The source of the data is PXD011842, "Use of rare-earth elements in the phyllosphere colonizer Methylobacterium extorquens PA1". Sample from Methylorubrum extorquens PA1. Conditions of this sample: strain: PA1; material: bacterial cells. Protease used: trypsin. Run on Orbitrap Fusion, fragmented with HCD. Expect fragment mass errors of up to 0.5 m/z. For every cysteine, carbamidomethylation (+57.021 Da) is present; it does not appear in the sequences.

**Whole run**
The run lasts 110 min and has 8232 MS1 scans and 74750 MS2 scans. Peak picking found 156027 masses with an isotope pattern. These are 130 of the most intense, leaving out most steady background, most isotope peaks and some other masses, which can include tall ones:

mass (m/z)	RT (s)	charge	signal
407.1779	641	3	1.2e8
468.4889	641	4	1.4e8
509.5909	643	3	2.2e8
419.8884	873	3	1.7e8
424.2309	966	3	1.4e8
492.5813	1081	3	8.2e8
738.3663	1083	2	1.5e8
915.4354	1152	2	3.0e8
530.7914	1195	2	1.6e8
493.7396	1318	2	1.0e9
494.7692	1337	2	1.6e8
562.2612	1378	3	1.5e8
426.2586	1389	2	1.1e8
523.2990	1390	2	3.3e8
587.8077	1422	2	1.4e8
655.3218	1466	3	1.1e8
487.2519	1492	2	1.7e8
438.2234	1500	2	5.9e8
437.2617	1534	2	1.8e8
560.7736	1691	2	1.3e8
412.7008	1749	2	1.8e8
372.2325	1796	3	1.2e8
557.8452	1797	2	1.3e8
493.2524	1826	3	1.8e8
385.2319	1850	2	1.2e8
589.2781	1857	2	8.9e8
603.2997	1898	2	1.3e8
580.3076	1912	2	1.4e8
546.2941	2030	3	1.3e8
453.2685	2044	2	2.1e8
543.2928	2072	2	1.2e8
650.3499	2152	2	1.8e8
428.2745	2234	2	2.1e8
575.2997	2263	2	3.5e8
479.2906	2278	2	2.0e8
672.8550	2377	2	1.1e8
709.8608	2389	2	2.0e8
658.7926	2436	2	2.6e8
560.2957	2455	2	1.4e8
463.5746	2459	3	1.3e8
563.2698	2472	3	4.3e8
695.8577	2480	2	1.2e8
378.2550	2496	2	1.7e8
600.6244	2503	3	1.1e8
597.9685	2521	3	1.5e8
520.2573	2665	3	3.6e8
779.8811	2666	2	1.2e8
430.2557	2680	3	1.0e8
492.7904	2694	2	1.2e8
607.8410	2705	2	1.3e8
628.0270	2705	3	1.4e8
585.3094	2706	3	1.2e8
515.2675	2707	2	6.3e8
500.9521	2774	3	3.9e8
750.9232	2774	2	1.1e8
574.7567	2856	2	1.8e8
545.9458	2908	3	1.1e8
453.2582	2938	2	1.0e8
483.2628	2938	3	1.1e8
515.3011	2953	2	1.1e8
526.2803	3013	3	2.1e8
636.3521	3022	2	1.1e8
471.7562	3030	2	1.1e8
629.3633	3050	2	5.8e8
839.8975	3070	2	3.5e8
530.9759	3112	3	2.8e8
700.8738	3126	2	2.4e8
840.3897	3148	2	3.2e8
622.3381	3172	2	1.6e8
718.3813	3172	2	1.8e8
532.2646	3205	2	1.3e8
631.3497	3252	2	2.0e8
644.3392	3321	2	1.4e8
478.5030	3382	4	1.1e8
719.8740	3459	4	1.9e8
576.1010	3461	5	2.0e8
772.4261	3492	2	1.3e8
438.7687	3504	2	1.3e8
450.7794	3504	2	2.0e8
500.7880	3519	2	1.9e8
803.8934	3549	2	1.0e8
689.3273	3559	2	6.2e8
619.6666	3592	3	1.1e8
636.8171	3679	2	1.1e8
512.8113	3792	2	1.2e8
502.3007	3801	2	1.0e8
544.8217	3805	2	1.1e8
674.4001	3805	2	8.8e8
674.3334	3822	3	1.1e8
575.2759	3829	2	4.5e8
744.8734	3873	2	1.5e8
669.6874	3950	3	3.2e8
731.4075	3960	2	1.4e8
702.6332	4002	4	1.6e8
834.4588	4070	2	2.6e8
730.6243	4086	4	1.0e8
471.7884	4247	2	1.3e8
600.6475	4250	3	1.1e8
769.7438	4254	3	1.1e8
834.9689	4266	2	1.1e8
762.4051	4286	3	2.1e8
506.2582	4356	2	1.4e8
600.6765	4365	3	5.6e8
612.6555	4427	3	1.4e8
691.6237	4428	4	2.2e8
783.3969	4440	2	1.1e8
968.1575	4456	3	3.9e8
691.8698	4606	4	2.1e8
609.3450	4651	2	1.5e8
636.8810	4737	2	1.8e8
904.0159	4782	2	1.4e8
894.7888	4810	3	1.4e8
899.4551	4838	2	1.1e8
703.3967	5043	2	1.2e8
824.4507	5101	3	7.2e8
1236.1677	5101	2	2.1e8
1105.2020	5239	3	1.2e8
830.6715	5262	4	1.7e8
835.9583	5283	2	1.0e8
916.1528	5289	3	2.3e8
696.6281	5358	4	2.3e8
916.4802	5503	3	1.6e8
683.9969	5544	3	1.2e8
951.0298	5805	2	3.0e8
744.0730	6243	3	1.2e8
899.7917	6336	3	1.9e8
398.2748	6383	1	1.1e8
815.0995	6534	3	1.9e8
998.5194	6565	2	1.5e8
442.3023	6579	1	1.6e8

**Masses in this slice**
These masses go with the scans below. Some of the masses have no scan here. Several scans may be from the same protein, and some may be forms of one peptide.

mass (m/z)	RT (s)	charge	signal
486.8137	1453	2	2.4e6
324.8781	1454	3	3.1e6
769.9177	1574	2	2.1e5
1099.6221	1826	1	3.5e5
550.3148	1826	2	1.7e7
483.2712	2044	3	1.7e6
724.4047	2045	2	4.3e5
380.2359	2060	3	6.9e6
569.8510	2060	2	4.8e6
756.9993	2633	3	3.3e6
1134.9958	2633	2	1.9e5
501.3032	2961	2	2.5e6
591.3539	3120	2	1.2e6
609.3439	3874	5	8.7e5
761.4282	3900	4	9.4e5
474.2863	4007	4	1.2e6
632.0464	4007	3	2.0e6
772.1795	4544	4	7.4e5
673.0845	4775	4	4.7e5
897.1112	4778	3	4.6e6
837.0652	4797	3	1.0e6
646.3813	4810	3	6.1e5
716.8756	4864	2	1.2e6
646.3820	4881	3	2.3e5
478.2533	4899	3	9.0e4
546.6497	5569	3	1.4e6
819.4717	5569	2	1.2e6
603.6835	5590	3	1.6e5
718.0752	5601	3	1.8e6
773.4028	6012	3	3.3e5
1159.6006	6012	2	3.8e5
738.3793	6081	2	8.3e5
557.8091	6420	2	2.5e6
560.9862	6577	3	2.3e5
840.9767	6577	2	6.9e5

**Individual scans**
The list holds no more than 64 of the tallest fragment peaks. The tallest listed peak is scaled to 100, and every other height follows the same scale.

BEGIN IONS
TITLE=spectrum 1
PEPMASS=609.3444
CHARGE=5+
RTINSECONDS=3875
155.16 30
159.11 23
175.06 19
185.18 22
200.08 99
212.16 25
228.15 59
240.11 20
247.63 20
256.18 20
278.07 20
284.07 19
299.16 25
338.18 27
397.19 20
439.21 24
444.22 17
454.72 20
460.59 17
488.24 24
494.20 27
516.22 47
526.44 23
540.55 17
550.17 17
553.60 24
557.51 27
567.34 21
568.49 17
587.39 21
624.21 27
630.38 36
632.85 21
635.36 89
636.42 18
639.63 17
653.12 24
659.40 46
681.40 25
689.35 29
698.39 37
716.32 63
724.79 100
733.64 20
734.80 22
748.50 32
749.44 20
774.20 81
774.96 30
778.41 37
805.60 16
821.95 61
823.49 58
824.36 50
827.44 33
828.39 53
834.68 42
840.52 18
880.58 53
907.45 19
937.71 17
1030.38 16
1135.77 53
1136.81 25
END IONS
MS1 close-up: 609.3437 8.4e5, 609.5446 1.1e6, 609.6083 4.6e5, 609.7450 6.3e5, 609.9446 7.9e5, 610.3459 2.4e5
Ions assigned: 175.06 (y1); 659.40 (y6); 1135.77 (y10); 774.20 (y14^2); 823.49 (y15^2); 587.39 (y16^3); 1030.38 (y19^2); 716.32 (y20^3); 228.15 (b2); 526.44 (b5); 907.45 (y8-H2O); 200.08 (a2); 1136.81 (y10 M+1)
Top hit: NIIANPNCSTAQLVVALKPLHEAATIKR
Confidence in the match: 0.99
From: Aspartate-semialdehyde dehydrogenase (asd, B7KQK4, Methylorubrum extorquens)

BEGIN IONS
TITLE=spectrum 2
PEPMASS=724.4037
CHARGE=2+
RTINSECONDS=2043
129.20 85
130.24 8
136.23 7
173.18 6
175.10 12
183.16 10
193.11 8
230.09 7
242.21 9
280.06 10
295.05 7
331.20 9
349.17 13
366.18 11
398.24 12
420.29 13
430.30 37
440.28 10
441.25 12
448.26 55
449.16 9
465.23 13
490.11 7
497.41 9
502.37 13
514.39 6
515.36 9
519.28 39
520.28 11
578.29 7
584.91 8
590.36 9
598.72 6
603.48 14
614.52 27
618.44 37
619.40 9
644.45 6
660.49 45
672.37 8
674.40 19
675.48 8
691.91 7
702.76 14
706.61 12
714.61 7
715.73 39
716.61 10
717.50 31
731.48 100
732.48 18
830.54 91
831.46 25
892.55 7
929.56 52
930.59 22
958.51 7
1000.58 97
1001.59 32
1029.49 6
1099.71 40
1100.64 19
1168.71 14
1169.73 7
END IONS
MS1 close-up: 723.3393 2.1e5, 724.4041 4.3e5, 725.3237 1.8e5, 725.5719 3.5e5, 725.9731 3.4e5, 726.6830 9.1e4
Ions assigned: 175.10 (y1); 603.48 (y6); 674.40 (y7); 731.48 (y8); 366.18 (y8^2); 830.54 (y9); 929.56 (y10); 1000.58 (y11); 1099.71 (y12); 614.52 (y13^2); 349.17 (b3); 448.26 (b4); 519.28 (b5); 618.44 (b6); 717.50 (b7); 430.30 (b4-H2O); 193.11 (a2); 420.29 (a4); 590.36 (a6); 331.20 (b3-H2O or y3); 502.37 (y5 or b5-NH3); 715.73 (p-H2O^2); 136.23 (imm(Y)); 449.16 (b4 M+1); 520.28 (b5 M+1); 619.40 (b6 M+1); 675.48 (y7 M+1); 732.48 (y8 M+1); 831.46 (y9 M+1); 930.59 (y10 M+1); 1001.59 (y11 M+1)
Top hit: GYKVAVVGATGNVGR
Confidence in the match: 0.99
From: Aspartate-semialdehyde dehydrogenase (asd, B7KQK4, Methylorubrum extorquens)

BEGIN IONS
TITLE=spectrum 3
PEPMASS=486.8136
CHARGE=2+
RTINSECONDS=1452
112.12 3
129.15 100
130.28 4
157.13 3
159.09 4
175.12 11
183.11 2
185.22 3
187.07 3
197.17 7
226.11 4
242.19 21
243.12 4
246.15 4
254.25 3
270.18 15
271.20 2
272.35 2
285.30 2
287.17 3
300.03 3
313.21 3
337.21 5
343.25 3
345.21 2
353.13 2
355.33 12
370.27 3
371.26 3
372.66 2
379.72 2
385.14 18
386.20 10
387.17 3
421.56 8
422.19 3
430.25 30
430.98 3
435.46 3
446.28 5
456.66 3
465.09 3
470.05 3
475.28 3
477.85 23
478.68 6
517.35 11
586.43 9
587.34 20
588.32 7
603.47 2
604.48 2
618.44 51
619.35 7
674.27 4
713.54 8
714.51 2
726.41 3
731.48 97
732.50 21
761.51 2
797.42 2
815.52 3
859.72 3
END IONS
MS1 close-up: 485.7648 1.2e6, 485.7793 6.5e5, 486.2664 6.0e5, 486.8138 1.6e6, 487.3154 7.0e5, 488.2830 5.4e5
Ions assigned: 175.12 (y1); 345.21 (y3); 446.28 (y4); 517.35 (y5); 618.44 (y6); 731.48 (y7); 430.25 (y8^2); 242.19 (b2); 355.33 (b3); 157.13 (y1-H2O); 713.54 (y7-H2O); 337.21 (b3-H2O); 477.85 (p-H2O^2); 619.35 (y6 M+1); 732.50 (y7 M+1)
Top hit: IKLTATAVR
Confidence in the match: 0.99
From: Aspartate-semialdehyde dehydrogenase (asd, B7KQK4, Methylorubrum extorquens)

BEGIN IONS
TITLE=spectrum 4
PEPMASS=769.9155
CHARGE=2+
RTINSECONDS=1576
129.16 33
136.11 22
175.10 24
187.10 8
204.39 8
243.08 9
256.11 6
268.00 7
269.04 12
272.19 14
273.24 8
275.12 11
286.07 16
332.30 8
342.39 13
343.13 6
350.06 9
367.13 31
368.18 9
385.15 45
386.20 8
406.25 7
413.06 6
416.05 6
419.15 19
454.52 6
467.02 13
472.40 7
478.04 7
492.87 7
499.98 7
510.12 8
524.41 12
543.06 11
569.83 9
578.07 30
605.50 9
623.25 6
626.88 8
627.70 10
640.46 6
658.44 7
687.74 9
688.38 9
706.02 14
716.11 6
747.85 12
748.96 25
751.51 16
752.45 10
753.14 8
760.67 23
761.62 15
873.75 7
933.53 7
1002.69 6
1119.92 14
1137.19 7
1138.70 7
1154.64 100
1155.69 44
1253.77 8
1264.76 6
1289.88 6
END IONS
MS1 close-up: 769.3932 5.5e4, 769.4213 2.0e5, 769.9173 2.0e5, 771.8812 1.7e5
Ions assigned: none made
Top hit: no reliable match

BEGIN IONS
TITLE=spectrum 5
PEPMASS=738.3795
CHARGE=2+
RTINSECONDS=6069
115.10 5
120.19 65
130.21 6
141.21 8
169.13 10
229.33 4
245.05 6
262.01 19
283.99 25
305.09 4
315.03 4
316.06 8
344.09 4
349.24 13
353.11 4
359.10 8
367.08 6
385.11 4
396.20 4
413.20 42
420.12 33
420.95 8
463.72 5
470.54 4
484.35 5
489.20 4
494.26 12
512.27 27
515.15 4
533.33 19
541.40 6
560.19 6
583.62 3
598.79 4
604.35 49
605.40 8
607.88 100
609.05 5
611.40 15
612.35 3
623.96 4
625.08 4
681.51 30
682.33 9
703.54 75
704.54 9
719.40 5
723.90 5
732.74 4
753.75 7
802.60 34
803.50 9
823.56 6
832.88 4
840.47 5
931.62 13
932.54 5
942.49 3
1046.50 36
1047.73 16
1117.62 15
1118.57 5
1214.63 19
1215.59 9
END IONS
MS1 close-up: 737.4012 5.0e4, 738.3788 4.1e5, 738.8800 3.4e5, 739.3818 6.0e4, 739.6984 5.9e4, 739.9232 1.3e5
Ions assigned: 349.24 (y3); 420.12 (y4); 533.33 (y5); 604.35 (y6); 703.54 (y7); 802.60 (y8); 931.62 (y9); 1046.50 (y10); 1117.62 (y11); 607.88 (y12^2); 681.51 (y13^2); 115.10 (b1); 359.10 (b3); 262.01 (b2 or y2); 1214.63 (y12 or b12); 120.19 (imm(F)); 420.95 (y4 M+1); 605.40 (y6 M+1); 704.54 (y7 M+1); 803.50 (y8 M+1); 932.54 (y9 M+1); 1118.57 (y11 M+1)
Top hit: [+43.0058]-AFPADEVVALASSR
Confidence in the match: 0.90
From: Aspartate-semialdehyde dehydrogenase (asd, B7KQK4, Methylorubrum extorquens)

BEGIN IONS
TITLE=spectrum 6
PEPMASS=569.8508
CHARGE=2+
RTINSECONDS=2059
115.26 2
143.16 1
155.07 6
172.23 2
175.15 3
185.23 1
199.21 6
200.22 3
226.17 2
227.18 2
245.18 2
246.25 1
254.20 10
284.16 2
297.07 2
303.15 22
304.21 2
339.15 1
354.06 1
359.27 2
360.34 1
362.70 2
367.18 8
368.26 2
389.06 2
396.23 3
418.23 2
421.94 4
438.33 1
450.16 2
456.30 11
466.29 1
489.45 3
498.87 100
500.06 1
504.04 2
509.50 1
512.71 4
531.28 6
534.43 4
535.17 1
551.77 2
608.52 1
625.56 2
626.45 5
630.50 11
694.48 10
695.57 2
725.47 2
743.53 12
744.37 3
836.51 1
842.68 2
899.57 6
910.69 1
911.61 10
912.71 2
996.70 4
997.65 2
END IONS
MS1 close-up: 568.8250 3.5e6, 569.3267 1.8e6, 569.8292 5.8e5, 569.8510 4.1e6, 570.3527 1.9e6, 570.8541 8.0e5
Ions assigned: 175.15 (y1); 303.15 (y2); 418.23 (y3); 531.28 (y4); 630.50 (y5); 743.53 (y6); 842.68 (y7); 421.94 (y7^2); 899.57 (y8); 996.70 (y9); 498.87 (y9^2); 534.43 (y10^2); 396.23 (b5); 744.37 (y6 M+1); 997.65 (y9 M+1)
Top hit: AAPGVLVIDKR
Confidence in the match: 0.99
From: Aspartate-semialdehyde dehydrogenase (asd, B7KQK4, Methylorubrum extorquens)

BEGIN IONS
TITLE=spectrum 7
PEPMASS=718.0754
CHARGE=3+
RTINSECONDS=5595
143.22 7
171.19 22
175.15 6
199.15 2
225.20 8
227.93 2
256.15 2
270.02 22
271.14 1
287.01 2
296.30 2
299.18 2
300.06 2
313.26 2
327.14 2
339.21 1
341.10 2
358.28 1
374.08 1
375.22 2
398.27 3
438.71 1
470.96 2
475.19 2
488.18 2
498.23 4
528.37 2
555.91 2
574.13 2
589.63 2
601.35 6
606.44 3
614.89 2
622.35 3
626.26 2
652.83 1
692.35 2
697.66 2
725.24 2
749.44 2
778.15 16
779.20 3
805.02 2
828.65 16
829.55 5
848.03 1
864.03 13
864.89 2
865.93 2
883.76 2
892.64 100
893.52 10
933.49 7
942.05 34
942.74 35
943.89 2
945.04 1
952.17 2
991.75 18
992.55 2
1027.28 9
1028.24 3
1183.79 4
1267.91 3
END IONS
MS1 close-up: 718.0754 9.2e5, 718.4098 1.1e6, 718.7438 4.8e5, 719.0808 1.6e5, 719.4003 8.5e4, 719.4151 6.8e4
Ions assigned: 175.15 (y1); 488.18 (y4); 601.35 (y5); 942.74 (y8); 692.35 (y12^2); 778.15 (y14^2); 828.65 (y15^2); 864.03 (y16^2); 892.64 (y17^2); 942.05 (y18^2); 991.75 (y19^2); 1027.28 (y20^2); 171.19 (b2); 143.22 (a2); 398.27 (a5); 943.89 (y8 M+1)
Top hit: VAVVGATGNVGREILDILAER
Confidence in the match: 0.99
From: Aspartate-semialdehyde dehydrogenase (asd, B7KQK4, Methylorubrum extorquens)

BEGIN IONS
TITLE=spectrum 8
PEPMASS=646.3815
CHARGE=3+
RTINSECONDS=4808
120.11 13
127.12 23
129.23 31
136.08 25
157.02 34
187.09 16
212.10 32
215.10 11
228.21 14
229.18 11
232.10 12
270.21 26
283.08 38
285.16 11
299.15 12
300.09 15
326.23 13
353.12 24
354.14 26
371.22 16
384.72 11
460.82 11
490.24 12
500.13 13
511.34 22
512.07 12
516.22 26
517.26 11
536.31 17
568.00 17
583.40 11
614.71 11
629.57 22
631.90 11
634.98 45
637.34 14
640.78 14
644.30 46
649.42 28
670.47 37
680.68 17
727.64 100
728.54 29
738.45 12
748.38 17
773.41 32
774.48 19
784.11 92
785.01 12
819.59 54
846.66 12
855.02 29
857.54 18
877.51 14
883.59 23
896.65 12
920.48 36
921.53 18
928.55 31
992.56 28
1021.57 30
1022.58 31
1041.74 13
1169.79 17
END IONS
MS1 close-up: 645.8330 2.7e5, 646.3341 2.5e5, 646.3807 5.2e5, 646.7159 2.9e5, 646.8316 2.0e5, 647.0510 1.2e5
Ions assigned: 516.22 (y4); 629.57 (y5); 857.54 (y7); 928.55 (y8); 1041.74 (y9); 1169.79 (y10); 634.98 (y11^2); 670.47 (y12^2); 727.64 (y13^2); 784.11 (y14^2); 819.59 (y15^2); 855.02 (y16^2); 883.59 (y17^2); 300.09 (b3); 371.22 (b4); 129.23 (y1-H2O); 285.16 (y2-H2O); 212.10 (b2-NH3); 283.08 (b3-NH3); 353.12 (b4-H2O); 354.14 (b4-NH3); 384.72 (b8^2 or y10-H2O^3); 517.26 (y4 M+1)
Top hit: K[+43.0058]GAALNAVQIAEVLVNRK
Confidence in the match: 0.85
Alternatives: [+43.0058]-KGAALNAVQIAEVLVNRK (0.05)
From: Aspartate-semialdehyde dehydrogenase (asd, B7KQK4, Methylorubrum extorquens)

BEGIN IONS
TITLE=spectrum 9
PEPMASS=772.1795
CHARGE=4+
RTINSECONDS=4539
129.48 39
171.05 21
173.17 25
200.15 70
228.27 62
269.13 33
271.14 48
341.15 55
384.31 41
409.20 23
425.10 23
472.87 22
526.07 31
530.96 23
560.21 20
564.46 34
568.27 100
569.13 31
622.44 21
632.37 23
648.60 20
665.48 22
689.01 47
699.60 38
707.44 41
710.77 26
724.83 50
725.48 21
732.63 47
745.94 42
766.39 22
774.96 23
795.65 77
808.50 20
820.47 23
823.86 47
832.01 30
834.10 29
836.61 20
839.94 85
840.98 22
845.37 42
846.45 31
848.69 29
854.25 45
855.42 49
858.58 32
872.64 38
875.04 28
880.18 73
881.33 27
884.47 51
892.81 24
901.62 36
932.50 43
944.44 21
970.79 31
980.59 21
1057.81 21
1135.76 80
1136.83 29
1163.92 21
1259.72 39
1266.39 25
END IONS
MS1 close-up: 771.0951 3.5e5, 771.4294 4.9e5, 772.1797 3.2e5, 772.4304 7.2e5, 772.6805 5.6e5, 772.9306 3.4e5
Ions assigned: none made
Top hit: no reliable match

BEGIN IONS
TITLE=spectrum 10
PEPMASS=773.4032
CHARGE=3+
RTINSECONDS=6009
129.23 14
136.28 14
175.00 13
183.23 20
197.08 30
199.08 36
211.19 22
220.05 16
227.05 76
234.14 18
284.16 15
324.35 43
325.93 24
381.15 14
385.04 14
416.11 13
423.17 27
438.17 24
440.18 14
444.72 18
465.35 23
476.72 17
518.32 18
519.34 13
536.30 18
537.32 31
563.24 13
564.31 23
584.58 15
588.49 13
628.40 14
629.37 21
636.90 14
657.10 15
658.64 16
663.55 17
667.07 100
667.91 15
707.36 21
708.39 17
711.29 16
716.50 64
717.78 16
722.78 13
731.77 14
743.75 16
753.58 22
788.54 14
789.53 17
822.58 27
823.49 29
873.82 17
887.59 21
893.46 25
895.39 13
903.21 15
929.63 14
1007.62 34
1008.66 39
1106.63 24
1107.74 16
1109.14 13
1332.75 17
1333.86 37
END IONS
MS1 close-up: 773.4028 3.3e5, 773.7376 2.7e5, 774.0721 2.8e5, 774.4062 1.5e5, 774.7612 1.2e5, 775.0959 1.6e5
Ions assigned: 234.14 (y2); 381.15 (y3); 438.17 (y4); 537.32 (y5); 707.36 (y7); 822.58 (y8); 893.46 (y9); 1007.62 (y10); 1106.63 (y11); 1332.75 (y13); 667.07 (y13^2); 716.50 (y14^2); 465.35 (b4); 564.31 (b5); 887.59 (b8); 129.23 (y1-H2O); 536.30 (a5); 1107.74 (y11 M+1)
Top hit: YDADVPLIVPEVNADAVVGFSK
Confidence in the match: 0.99
From: Aspartate-semialdehyde dehydrogenase (asd, B7KQK4, Methylorubrum extorquens)

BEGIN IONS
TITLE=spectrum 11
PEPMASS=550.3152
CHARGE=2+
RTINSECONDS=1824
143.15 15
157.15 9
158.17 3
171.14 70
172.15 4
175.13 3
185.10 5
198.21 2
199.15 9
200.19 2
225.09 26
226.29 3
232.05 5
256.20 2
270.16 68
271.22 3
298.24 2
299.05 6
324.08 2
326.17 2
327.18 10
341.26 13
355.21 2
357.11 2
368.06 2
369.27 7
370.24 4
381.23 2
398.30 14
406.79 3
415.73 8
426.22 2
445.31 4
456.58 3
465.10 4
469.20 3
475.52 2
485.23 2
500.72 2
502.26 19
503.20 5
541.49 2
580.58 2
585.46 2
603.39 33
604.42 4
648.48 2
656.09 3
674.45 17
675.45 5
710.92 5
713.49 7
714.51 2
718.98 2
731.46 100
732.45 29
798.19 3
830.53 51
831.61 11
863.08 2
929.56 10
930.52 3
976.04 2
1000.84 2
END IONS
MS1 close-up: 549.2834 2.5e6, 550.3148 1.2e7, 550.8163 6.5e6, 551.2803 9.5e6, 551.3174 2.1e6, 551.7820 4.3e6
Relative to scan 2, the neutral mass is about 348.18 Da lighter. The peaks in common include scan 2's y1, y6, y7, y8, y9 and y10. Moved by the same mass: scan 2's b5 to 171.14 (b2 here), b6 to 270.16 (b3 here), b7 to 369.27 (b4 here).
Ions assigned: 175.13 (y1); 232.05 (y2); 445.31 (y4); 502.26 (y5); 603.39 (y6); 674.45 (y7); 731.46 (y8); 830.53 (y9); 415.73 (y9^2); 929.56 (y10); 171.14 (b2); 270.16 (b3); 369.27 (b4); 426.22 (b5); 157.15 (y1-H2O); 713.49 (y8-H2O); 143.15 (a2); 341.26 (a4); 398.30 (a5); 541.49 (p-H2O^2); 503.20 (y5 M+1); 604.42 (y6 M+1); 675.45 (y7 M+1); 714.51 (y8-H2O M+1); 732.45 (y8 M+1); 831.61 (y9 M+1); 930.52 (y10 M+1)
Top hit: VAVVGATGNVGR
Confidence in the match: 0.99
From: Aspartate-semialdehyde dehydrogenase (asd, B7KQK4, Methylorubrum extorquens)

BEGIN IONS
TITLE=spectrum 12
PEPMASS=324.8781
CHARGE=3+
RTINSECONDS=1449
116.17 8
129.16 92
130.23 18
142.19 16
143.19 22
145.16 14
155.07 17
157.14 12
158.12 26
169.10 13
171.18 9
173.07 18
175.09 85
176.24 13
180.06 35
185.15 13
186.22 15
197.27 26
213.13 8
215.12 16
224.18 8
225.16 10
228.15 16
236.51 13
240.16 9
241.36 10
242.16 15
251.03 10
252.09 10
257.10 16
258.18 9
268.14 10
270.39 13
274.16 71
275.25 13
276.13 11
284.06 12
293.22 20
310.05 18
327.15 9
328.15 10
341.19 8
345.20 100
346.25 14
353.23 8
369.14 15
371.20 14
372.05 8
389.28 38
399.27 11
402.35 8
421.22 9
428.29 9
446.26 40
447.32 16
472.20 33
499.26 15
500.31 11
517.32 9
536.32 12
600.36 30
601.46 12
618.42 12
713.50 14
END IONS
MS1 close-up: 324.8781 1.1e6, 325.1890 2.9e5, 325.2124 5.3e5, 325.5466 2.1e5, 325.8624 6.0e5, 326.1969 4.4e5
The same neutral mass as scan 3, in a different charge state and at about the same time. Shared peaks include that scan's b2, y1, y3, y4, y5 and y6.
Ions assigned: 175.09 (y1); 274.16 (y2); 345.20 (y3); 446.26 (y4); 517.32 (y5); 618.42 (y6); 242.16 (b2); 157.14 (y1-H2O); 225.16 (b2-NH3); 341.19 (b7-H2O^2); 327.15 (y3-H2O or a3); 447.32 (y4 M+1)
Top hit: IKLTATAVR
Confidence in the match: 0.99
From: Aspartate-semialdehyde dehydrogenase (asd, B7KQK4, Methylorubrum extorquens)

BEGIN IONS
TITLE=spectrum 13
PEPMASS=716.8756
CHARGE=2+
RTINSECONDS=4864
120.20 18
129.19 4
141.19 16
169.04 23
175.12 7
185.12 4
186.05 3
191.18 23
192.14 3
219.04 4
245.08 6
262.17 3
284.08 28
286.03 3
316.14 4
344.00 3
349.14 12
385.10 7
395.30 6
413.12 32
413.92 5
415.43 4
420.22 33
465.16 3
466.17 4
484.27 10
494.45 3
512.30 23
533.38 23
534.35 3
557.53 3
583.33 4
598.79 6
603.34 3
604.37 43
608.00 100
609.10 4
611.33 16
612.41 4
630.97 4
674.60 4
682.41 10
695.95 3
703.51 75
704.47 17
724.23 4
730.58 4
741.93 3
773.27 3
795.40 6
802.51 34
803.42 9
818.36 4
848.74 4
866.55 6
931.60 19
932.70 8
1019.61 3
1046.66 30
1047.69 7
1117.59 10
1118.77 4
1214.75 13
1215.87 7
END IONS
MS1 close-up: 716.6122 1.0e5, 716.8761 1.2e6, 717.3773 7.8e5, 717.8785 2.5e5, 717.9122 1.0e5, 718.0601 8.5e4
Relative to scan 5, the neutral mass is about 43.01 Da lighter. Shared peaks include that scan's y5, y6, y7, y8, y9, y10, y11 and y12^2. Shifted by that mass: scan 5's b3 to 316.14.
Ions assigned: 175.12 (y1); 262.17 (y2); 349.14 (y3); 420.22 (y4); 533.38 (y5); 604.37 (y6); 703.51 (y7); 802.51 (y8); 931.60 (y9); 1046.66 (y10); 1117.59 (y11); 1214.75 (y12); 608.00 (y12^2); 219.04 (b2); 316.14 (b3); 245.08 (y2-NH3); 484.27 (b5-H2O); 191.18 (a2); 603.34 (a6); 120.20 (imm(F)); 534.35 (y5 M+1); 704.47 (y7 M+1); 803.42 (y8 M+1); 932.70 (y9 M+1); 1047.69 (y10 M+1); 1118.77 (y11 M+1); 1215.87 (y12 M+1)
Top hit: AFPADEVVALASSR
Confidence in the match: 0.99
From: Aspartate-semialdehyde dehydrogenase (asd, B7KQK4, Methylorubrum extorquens)

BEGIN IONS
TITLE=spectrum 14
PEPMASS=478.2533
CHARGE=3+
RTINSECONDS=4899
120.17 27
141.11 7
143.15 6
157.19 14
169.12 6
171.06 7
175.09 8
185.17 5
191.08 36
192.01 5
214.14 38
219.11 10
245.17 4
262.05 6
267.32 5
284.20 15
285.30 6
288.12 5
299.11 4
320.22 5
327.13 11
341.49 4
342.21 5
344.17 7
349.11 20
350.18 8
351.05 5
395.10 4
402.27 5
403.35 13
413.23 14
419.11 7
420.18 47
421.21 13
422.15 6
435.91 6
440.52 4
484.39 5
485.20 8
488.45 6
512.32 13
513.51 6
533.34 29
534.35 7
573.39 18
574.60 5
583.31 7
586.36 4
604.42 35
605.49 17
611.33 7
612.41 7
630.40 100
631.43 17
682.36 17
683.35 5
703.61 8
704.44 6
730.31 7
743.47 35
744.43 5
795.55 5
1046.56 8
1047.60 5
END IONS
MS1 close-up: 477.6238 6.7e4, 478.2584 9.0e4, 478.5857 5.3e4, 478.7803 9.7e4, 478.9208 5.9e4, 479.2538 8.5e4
Same neutral mass as scan 13, in a different charge state. Shared peaks include scan 13's b2, y1, y3, y4, y5, y6 and y10.
Ions assigned: 175.09 (y1); 349.11 (y3); 420.18 (y4); 533.34 (y5); 604.42 (y6); 1046.56 (y10); 219.11 (b2); 730.31 (b7); 157.19 (y1-H2O); 245.17 (y2-NH3); 191.08 (a2); 288.12 (a3); 120.17 (imm(F)); 421.21 (y4 M+1); 534.35 (y5 M+1); 605.49 (y6 M+1); 1047.60 (y10 M+1)
Top hit: AFPADEVVALASSR
Confidence in the match: 0.99
From: Aspartate-semialdehyde dehydrogenase (asd, B7KQK4, Methylorubrum extorquens)

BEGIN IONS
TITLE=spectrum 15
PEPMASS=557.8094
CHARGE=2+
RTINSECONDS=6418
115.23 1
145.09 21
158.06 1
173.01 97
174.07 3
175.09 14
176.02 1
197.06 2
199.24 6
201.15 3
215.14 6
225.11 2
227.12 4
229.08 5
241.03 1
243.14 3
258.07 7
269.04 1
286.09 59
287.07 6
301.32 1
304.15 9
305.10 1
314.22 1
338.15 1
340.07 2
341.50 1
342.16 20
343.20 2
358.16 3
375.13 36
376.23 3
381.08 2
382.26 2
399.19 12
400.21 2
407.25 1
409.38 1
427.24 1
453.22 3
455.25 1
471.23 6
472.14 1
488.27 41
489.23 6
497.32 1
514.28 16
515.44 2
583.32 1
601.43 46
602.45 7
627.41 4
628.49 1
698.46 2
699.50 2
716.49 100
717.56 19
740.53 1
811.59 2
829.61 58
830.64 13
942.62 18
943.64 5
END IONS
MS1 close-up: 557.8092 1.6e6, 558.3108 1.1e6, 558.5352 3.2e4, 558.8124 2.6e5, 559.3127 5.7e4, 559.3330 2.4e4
Compared with scan 7, this peptide measures about 1037.60 Da lighter. The peaks in common include scan 7's y1, y4, y5 and y8.
Ions assigned: 175.09 (y1); 304.15 (y2); 375.13 (y3); 488.27 (y4); 601.43 (y5); 716.49 (y6); 829.61 (y7); 942.62 (y8); 173.01 (b1); 286.09 (b2); 399.19 (b3); 514.28 (b4); 627.41 (b5); 358.16 (y3-NH3); 471.23 (y4-NH3); 698.46 (y6-H2O); 145.09 (a1); 258.07 (a2); 376.23 (y3 M+1); 400.21 (b3 M+1); 472.14 (y4-NH3 M+1); 489.23 (y4 M+1); 515.44 (b4 M+1); 602.45 (y5 M+1); 628.49 (b5 M+1); 717.56 (y6 M+1); 830.64 (y7 M+1); 943.64 (y8 M+1)
Top hit: [+43.0058]-EILDILAER
Confidence in the match: 0.90
From: Aspartate-semialdehyde dehydrogenase (asd, B7KQK4, Methylorubrum extorquens)

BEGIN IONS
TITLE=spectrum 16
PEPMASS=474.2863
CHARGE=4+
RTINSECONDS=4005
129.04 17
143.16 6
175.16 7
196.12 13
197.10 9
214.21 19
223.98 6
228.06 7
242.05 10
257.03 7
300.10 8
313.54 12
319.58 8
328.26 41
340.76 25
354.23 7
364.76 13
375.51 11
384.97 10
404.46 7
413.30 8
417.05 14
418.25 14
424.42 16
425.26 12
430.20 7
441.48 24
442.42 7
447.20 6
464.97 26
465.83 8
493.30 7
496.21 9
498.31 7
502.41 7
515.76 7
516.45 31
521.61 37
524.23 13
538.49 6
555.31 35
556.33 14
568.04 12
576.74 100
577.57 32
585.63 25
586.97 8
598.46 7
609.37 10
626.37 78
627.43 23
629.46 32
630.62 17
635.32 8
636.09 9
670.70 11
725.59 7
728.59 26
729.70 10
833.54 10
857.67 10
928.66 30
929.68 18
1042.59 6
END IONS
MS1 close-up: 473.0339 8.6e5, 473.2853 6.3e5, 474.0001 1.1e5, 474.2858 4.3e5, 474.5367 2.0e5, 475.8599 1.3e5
Relative to scan 8, this peptide measures about 43.01 Da lighter. The peaks in common include scan 8's y4, y5, y7, y8, y11^2 and y12^2. Moved by the same mass: scan 8's b3 to 257.03, b4 to 328.26.
Ions assigned: 516.45 (y4); 629.46 (y5); 728.59 (y6); 364.76 (y6^2); 857.67 (y7); 928.66 (y8); 464.97 (y8^2); 521.61 (y9^2); 585.63 (y10^2); 635.32 (y11^2); 670.70 (y12^2); 257.03 (b3); 328.26 (b4); 441.48 (b5); 555.31 (b6); 626.37 (b7); 725.59 (b8); 498.31 (y4-H2O); 538.49 (b6-NH3); 609.37 (b7-NH3); 413.30 (a5); 598.46 (a7); 129.04 (b3^2 or y1-H2O); 442.42 (b5 M+1); 556.33 (b6 M+1); 627.43 (b7 M+1); 630.62 (y5 M+1); 729.70 (y6 M+1); 929.68 (y8 M+1)
Top hit: KGAALNAVQIAEVLVNRK
Confidence in the match: 0.99
From: Aspartate-semialdehyde dehydrogenase (asd, B7KQK4, Methylorubrum extorquens)

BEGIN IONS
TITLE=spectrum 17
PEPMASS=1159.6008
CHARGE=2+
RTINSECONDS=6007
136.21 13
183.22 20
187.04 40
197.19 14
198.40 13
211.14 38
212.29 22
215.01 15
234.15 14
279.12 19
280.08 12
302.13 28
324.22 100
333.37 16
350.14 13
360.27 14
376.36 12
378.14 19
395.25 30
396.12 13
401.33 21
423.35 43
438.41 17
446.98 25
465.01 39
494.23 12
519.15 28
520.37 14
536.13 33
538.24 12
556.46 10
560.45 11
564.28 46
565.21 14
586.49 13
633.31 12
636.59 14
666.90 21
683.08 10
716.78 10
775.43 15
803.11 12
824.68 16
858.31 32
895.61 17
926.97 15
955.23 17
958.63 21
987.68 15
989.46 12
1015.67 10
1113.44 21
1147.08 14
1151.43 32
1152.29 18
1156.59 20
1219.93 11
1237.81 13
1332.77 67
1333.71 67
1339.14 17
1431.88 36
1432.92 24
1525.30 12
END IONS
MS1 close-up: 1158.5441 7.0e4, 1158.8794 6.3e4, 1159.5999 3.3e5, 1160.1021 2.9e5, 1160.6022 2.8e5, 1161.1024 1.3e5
Same neutral mass as scan 10, in a different charge state and at about the same time. The peaks in common include scan 10's b4, b5, y2, y4, y13, y13^2 and y14^2.
Ions assigned: 234.15 (y2); 438.41 (y4); 636.59 (y6); 1332.77 (y13); 666.90 (y13^2); 1431.88 (y14); 716.78 (y14^2); 279.12 (b2); 350.14 (b3); 465.01 (b4); 564.28 (b5); 989.46 (y10-H2O); 633.31 (a6); 958.63 (a9); 565.21 (b5 M+1); 1333.71 (y13 M+1); 1432.92 (y14 M+1)
Top hit: YDADVPLIVPEVNADAVVGFSK
Confidence in the match: 0.90
From: Aspartate-semialdehyde dehydrogenase (asd, B7KQK4, Methylorubrum extorquens)

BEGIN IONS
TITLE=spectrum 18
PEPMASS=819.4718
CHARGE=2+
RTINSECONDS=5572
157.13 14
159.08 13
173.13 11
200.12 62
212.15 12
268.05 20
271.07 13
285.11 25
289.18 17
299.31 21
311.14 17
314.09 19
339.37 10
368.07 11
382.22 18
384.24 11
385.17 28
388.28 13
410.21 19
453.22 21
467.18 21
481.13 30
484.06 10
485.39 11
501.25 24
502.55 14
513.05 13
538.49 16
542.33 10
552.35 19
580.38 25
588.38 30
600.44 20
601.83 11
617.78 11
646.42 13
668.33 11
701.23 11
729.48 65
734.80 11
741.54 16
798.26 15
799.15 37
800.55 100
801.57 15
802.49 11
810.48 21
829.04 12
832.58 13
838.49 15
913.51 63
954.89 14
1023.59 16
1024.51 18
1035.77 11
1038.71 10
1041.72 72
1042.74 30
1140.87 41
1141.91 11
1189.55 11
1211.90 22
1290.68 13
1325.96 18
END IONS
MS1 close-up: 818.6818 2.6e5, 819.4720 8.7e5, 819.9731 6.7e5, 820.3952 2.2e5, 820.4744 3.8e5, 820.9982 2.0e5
Ions assigned: 289.18 (y2); 388.28 (y3); 501.25 (y4); 600.44 (y5); 729.48 (y6); 800.55 (y7); 913.51 (y8); 1041.72 (y9); 1140.87 (y10); 1211.90 (y11); 1325.96 (y12); 200.12 (b3); 838.49 (b9); 1038.71 (b11); 157.13 (y1-H2O); 1023.59 (y9-H2O); 410.21 (b5-NH3); 481.13 (b6-NH3); 580.38 (b7-NH3); 285.11 (a4); 810.48 (p-H2O^2); 801.57 (y7 M+1); 1042.74 (y9 M+1); 1141.91 (y10 M+1)
Top hit: GAALNAVQIAEVLVNR
Confidence in the match: 0.99
From: Aspartate-semialdehyde dehydrogenase (asd, B7KQK4, Methylorubrum extorquens)

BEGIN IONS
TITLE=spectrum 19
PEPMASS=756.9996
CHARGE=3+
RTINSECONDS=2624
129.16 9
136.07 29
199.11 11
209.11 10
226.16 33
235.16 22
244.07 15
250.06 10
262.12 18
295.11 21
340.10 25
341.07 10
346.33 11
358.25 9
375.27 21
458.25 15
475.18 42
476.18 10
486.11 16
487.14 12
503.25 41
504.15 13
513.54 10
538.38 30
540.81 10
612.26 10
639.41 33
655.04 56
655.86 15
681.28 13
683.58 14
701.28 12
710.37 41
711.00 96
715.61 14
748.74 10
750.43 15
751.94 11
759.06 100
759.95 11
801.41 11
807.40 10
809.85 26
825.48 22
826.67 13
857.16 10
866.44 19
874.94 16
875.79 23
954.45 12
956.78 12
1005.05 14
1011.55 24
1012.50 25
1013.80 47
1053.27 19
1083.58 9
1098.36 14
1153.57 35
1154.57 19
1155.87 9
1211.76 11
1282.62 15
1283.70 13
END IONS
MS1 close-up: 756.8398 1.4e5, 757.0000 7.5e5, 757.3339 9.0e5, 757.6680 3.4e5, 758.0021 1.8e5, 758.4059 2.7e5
Ions assigned: 262.12 (y2); 375.27 (y3); 538.38 (y4); 639.41 (y5); 825.48 (y7); 954.45 (y8); 1011.55 (y9); 1153.57 (y11); 1282.62 (y12); 759.06 (y14^2); 874.94 (y16^2); 956.78 (y17^2); 1013.80 (y19^2); 244.07 (b2); 226.16 (b2-H2O); 340.10 (b4-H2O); 503.25 (b5-H2O); 358.25 (b4 or y3-NH3); 710.37 (y6 or y13^2); 136.07 (imm(Y)); 504.15 (b5-H2O M+1); 826.67 (y7 M+1); 1154.57 (y11 M+1); 1283.70 (y12 M+1)
Top hit: ENGGYMTPHEAAGEDATYISR
Confidence in the match: 0.99
From: Aspartate-semialdehyde dehydrogenase (asd, B7KQK4, Methylorubrum extorquens)

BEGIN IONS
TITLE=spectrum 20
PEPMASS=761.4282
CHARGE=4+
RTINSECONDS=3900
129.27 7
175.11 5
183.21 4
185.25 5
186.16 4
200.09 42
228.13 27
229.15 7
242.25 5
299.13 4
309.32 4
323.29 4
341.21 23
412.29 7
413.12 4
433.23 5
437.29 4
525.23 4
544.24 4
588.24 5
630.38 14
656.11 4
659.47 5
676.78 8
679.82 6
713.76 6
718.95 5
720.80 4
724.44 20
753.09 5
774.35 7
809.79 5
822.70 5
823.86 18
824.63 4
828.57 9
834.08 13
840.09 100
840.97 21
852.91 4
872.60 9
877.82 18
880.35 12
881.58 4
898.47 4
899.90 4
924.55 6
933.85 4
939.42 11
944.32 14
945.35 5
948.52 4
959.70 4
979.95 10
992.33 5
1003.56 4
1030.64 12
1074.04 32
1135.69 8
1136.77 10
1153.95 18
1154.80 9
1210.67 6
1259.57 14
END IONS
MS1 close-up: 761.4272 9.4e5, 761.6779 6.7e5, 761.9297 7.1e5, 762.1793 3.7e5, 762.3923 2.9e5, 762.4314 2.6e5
The same neutral mass as scan 1, at another charge and at about the same time. Shared peaks include that scan's b2, y1, y6, y10 and y15^2.
Ions assigned: 175.11 (y1); 659.47 (y6); 1135.69 (y10); 724.44 (y13^2); 823.86 (y15^2); 944.32 (y17^2); 979.95 (y18^2); 1074.04 (y20^2); 1153.95 (y21^2); 1210.67 (y22^2); 1259.57 (y23^2); 840.09 (y23^3); 877.82 (y24^3); 939.42 (y26^3); 228.13 (b2); 341.21 (b3); 412.29 (b4); 834.08 (b16^2); 323.29 (b3-H2O); 200.09 (a2); 880.35 (y16^2 or b8-NH3)
Top hit: NIIANPNCSTAQLVVALKPLHEAATIKR
Confidence in the match: 0.99
From: Aspartate-semialdehyde dehydrogenase (asd, B7KQK4, Methylorubrum extorquens)

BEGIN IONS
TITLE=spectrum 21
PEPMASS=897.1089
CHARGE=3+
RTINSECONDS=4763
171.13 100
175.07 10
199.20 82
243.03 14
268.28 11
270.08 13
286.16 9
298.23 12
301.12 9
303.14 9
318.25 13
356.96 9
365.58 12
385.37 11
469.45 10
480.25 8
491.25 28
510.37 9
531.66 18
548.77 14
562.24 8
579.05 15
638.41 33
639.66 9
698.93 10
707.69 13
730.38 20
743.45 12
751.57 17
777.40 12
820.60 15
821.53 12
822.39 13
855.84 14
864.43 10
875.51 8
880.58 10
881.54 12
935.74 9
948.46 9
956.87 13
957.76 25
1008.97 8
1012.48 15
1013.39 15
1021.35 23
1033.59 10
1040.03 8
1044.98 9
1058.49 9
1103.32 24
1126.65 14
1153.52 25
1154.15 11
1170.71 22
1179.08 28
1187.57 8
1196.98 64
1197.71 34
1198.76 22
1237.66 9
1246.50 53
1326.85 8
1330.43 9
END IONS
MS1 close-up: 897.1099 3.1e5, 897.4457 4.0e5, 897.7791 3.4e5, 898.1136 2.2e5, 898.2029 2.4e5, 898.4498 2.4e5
Ions assigned: 491.25 (y4); 638.41 (y5); 751.57 (y6); 880.58 (y7); 1126.65 (y9); 1197.71 (y10); 1326.85 (y11); 820.60 (y15^2); 1021.35 (y19^2); 1196.98 (y22^2); 1246.50 (y23^2); 199.20 (b2); 298.23 (b3); 385.37 (b4); 777.40 (b7); 1187.57 (y22-H2O^2); 1033.59 (b10-NH3); 171.13 (a2); 1198.76 (y10 M+1)
Top hit: VVVSTYQSVSGAGKEAMDELFSQTR
Confidence in the match: 0.99
From: Aspartate-semialdehyde dehydrogenase (asd, B7KQK4, Methylorubrum extorquens)

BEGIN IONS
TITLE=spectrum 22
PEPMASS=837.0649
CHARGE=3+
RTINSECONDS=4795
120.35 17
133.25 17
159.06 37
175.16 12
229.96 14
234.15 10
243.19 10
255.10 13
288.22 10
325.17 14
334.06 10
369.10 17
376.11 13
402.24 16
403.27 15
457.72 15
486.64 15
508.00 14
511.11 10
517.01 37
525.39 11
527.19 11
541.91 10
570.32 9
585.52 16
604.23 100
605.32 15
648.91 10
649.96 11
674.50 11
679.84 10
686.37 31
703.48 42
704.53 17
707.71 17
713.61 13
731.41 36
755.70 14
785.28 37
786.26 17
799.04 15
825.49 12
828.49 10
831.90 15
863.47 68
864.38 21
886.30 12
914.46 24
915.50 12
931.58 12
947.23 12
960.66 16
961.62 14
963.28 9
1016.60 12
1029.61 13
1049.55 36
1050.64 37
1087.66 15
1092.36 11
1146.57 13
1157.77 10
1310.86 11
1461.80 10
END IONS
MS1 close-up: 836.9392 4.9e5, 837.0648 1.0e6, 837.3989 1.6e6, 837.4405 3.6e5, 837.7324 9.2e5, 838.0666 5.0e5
Ions assigned: 175.16 (y1); 288.22 (y2); 402.24 (y3); 517.01 (y4); 604.23 (y5); 703.48 (y6); 863.47 (y7); 1049.55 (y8); 525.39 (y8^2); 963.28 (y16^2); 686.37 (b6); 785.28 (b7); 914.46 (b8); 457.72 (b8^2); 1029.61 (b9); 159.06 (imm(W)); 605.32 (y5 M+1); 704.53 (y6 M+1); 786.26 (b7 M+1); 864.38 (y7 M+1); 915.50 (b8 M+1)
Top hit: IREDATVEN[+0.9840]GLNFWCVSDNLR
Confidence in the match: 0.95
From: Aspartate-semialdehyde dehydrogenase (asd, B7KQK4, Methylorubrum extorquens)

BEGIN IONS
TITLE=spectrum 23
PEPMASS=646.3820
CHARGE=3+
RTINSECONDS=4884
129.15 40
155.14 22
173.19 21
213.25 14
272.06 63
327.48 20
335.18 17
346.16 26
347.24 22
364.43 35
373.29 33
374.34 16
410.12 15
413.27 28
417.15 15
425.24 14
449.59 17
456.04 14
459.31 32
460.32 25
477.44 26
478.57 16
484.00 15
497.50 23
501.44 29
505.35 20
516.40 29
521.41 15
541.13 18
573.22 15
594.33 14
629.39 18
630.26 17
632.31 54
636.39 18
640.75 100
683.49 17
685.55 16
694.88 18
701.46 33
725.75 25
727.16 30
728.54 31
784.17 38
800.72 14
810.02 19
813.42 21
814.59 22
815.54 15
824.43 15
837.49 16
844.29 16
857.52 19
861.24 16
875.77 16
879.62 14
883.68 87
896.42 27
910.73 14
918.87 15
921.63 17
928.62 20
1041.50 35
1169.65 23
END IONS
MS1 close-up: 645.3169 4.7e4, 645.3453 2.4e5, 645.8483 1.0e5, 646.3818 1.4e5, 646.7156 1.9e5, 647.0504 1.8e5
Ions assigned: 417.15 (y3); 516.40 (y4); 629.39 (y5); 728.54 (y6); 857.52 (y7); 928.62 (y8); 1041.50 (y9); 521.41 (y9^2); 1169.65 (y10); 727.16 (y13^2); 784.17 (y14^2); 883.68 (y17^2); 335.18 (b7^2); 896.42 (b9); 505.35 (b10^2); 129.15 (y1-H2O); 272.06 (a3); 640.75 (p-H2O^3)
Top hit: K[+43.0058]GAALNAVQIAEVLVNRK
Confidence in the match: 0.40
Alternatives: [+43.0058]-KGAALNAVQIAEVLVNRK (0.30); other (0.30)
From: Aspartate-semialdehyde dehydrogenase (asd, B7KQK4, Methylorubrum extorquens), if the peptide is right

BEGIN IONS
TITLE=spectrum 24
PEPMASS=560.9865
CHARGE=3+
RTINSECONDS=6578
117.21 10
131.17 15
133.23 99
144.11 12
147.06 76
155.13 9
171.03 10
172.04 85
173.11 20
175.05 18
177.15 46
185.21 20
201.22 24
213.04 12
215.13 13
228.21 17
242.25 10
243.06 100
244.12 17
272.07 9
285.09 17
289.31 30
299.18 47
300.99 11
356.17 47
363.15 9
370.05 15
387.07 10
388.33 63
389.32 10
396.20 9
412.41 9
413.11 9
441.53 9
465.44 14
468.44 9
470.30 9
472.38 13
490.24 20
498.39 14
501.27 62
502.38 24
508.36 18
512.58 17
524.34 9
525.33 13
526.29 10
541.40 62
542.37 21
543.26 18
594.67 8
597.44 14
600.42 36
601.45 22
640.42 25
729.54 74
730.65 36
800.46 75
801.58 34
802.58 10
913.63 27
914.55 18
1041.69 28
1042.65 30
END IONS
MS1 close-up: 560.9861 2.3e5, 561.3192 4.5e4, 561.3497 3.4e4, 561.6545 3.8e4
Compared with scan 18, the neutral mass is about 43.01 Da heavier. The peaks in common include that scan's y2, y3, y4, y5, y6, y7, y8 and y9. Shifted by that mass: scan 18's b3 to 243.06.
Ions assigned: 175.05 (y1); 289.31 (y2); 388.33 (y3); 501.27 (y4); 600.42 (y5); 300.99 (y5^2); 729.54 (y6); 800.46 (y7); 913.63 (y8); 1041.69 (y9); 172.04 (b2); 243.06 (b3); 356.17 (b4); 470.30 (b5); 640.42 (b7); 441.53 (b9^2); 524.34 (b6-NH3); 144.11 (a2); 215.13 (a3); 541.40 (b6 or b11^2); 389.32 (y3 M+1); 502.38 (y4 M+1); 730.65 (y6 M+1); 801.58 (y7 M+1); 914.55 (y8 M+1)
Top hit: [+43.0058]-GAALNAVQIAEVLVNR
Confidence in the match: 0.90
From: Aspartate-semialdehyde dehydrogenase (asd, B7KQK4, Methylorubrum extorquens)

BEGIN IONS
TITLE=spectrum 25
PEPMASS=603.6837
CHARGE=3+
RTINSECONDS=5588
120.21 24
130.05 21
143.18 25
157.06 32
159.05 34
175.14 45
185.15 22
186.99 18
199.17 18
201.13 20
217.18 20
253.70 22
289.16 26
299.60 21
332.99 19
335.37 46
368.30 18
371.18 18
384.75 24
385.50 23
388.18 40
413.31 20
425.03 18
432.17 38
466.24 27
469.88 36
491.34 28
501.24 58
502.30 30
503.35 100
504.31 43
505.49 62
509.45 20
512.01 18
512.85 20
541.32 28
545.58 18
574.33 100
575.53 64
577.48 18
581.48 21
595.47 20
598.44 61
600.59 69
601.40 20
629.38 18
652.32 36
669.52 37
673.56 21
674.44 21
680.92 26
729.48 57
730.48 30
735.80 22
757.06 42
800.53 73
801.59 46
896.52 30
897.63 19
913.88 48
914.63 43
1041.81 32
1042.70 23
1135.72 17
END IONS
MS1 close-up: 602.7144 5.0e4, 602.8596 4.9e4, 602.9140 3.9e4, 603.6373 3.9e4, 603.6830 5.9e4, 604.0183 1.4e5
Relative to scan 24, the neutral mass is about 128.09 Da heavier. Shared peaks include scan 24's y1, y2, y3, y4, y5, y6, y7 and y9. Moved by the same mass, divided by the ion's charge: scan 24's b3 to 371.18 (b4 here), b5 to 598.44 (b6 here), b9^2 to 505.49 (b10^2 here).
Ions assigned: 175.14 (y1); 289.16 (y2); 388.18 (y3); 501.24 (y4); 600.59 (y5); 729.48 (y6); 800.53 (y7); 1041.81 (y9); 371.18 (b4); 598.44 (b6); 669.52 (b7); 335.37 (b7^2); 384.75 (b8^2); 896.52 (b9); 505.49 (b10^2); 201.13 (a2); 601.40 (y5 M+1); 730.48 (y6 M+1); 801.59 (y7 M+1); 897.63 (b9 M+1); 1042.70 (y9 M+1)
Top hit: [+43.0058]-KGAALNAVQIAEVLVNR
Confidence in the match: 0.70
Alternatives: K[+43.0058]GAALNAVQIAEVLVNR (0.10); other (0.20)
From: Aspartate-semialdehyde dehydrogenase (asd, B7KQK4, Methylorubrum extorquens), if the peptide is right

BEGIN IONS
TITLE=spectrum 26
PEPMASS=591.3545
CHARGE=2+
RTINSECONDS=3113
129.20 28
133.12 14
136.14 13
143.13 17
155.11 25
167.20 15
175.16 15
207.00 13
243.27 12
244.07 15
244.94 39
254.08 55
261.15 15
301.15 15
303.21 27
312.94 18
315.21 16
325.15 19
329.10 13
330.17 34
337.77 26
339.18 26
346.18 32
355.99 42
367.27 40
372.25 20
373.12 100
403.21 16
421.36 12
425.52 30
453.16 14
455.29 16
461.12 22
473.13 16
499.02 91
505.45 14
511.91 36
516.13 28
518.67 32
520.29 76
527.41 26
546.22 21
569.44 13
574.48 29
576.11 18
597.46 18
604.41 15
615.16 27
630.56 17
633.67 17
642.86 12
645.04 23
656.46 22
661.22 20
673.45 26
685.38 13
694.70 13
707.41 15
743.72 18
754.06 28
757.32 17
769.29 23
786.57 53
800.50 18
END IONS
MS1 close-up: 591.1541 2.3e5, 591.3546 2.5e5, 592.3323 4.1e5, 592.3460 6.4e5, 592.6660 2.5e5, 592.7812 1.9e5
Relative to scan 6, this peptide measures about 43.01 Da heavier. Shared peaks include scan 6's y1. Shifted by that mass: scan 6's y2 to 346.18, y3 to 461.12, y4 to 574.48, y5 to 673.45, y6 to 786.57.
Ions assigned: 175.16 (y1); 346.18 (y2); 461.12 (y3); 574.48 (y4); 673.45 (y5); 786.57 (y6); 520.29 (y9^2); 143.13 (b2)
Top hit: AAPGVLVIDK[+43.0058]R
Confidence in the match: 0.90
From: Aspartate-semialdehyde dehydrogenase (asd, B7KQK4, Methylorubrum extorquens)

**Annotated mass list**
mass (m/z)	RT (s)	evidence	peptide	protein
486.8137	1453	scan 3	IKLTATAVR	asd
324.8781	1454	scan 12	IKLTATAVR	asd
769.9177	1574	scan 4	not assigned	-
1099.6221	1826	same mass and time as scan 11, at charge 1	VAVVGATGNVGR	asd
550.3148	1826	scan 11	VAVVGATGNVGR	asd
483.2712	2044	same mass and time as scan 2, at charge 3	GYKVAVVGATGNVGR	asd
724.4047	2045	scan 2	GYKVAVVGATGNVGR	asd
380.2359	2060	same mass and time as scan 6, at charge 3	AAPGVLVIDKR	asd
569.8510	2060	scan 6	AAPGVLVIDKR	asd
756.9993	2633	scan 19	ENGGYMTPHEAAGEDATYISR	asd
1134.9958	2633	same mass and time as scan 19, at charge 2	ENGGYMTPHEAAGEDATYISR	asd
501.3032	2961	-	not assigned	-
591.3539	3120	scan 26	AAPGVLVIDK[+43.0058]R	asd
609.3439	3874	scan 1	NIIANPNCSTAQLVVALKPLHEAATIKR	asd
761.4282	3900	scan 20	NIIANPNCSTAQLVVALKPLHEAATIKR	asd
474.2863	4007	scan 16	KGAALNAVQIAEVLVNRK	asd
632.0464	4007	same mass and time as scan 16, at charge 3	KGAALNAVQIAEVLVNRK	asd
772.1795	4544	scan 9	not assigned	-
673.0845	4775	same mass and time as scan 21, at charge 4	VVVSTYQSVSGAGKEAMDELFSQTR	asd
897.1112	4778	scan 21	VVVSTYQSVSGAGKEAMDELFSQTR	asd
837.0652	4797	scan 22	IREDATVEN[+0.9840]GLNFWCVSDNLR	asd
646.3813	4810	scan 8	K[+43.0058]GAALNAVQIAEVLVNRK (site uncertain)	asd
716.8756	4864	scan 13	AFPADEVVALASSR	asd
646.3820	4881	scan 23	K[+43.0058]GAALNAVQIAEVLVNRK (only a guess)	asd, if the peptide is right
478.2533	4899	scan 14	AFPADEVVALASSR	asd
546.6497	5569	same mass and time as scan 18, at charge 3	GAALNAVQIAEVLVNR	asd
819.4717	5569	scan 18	GAALNAVQIAEVLVNR	asd
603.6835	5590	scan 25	[+43.0058]-KGAALNAVQIAEVLVNR (uncertain)	asd, if the peptide is right
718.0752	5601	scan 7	VAVVGATGNVGREILDILAER	asd
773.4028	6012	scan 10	YDADVPLIVPEVNADAVVGFSK	asd
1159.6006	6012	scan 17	YDADVPLIVPEVNADAVVGFSK	asd
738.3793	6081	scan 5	[+43.0058]-AFPADEVVALASSR	asd
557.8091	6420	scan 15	[+43.0058]-EILDILAER	asd
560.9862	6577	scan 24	[+43.0058]-GAALNAVQIAEVLVNR	asd
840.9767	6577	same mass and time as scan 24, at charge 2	[+43.0058]-GAALNAVQIAEVLVNR	asd

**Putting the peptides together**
- Scans 1, 2, 3, 5, 6, 7, 8, 10, 11, 12, 13, 14, 15, 16, 17, 18, 19, 20, 21, 22, 24 and 26: 14 peptides of Aspartate-semialdehyde dehydrogenase (asd, B7KQK4, Methylorubrum extorquens). These scans cover residues 2-39, 100-121, 123-175, 227-235 and 265-335 of its 344 residues. Scans 23 and 25 may belong here too.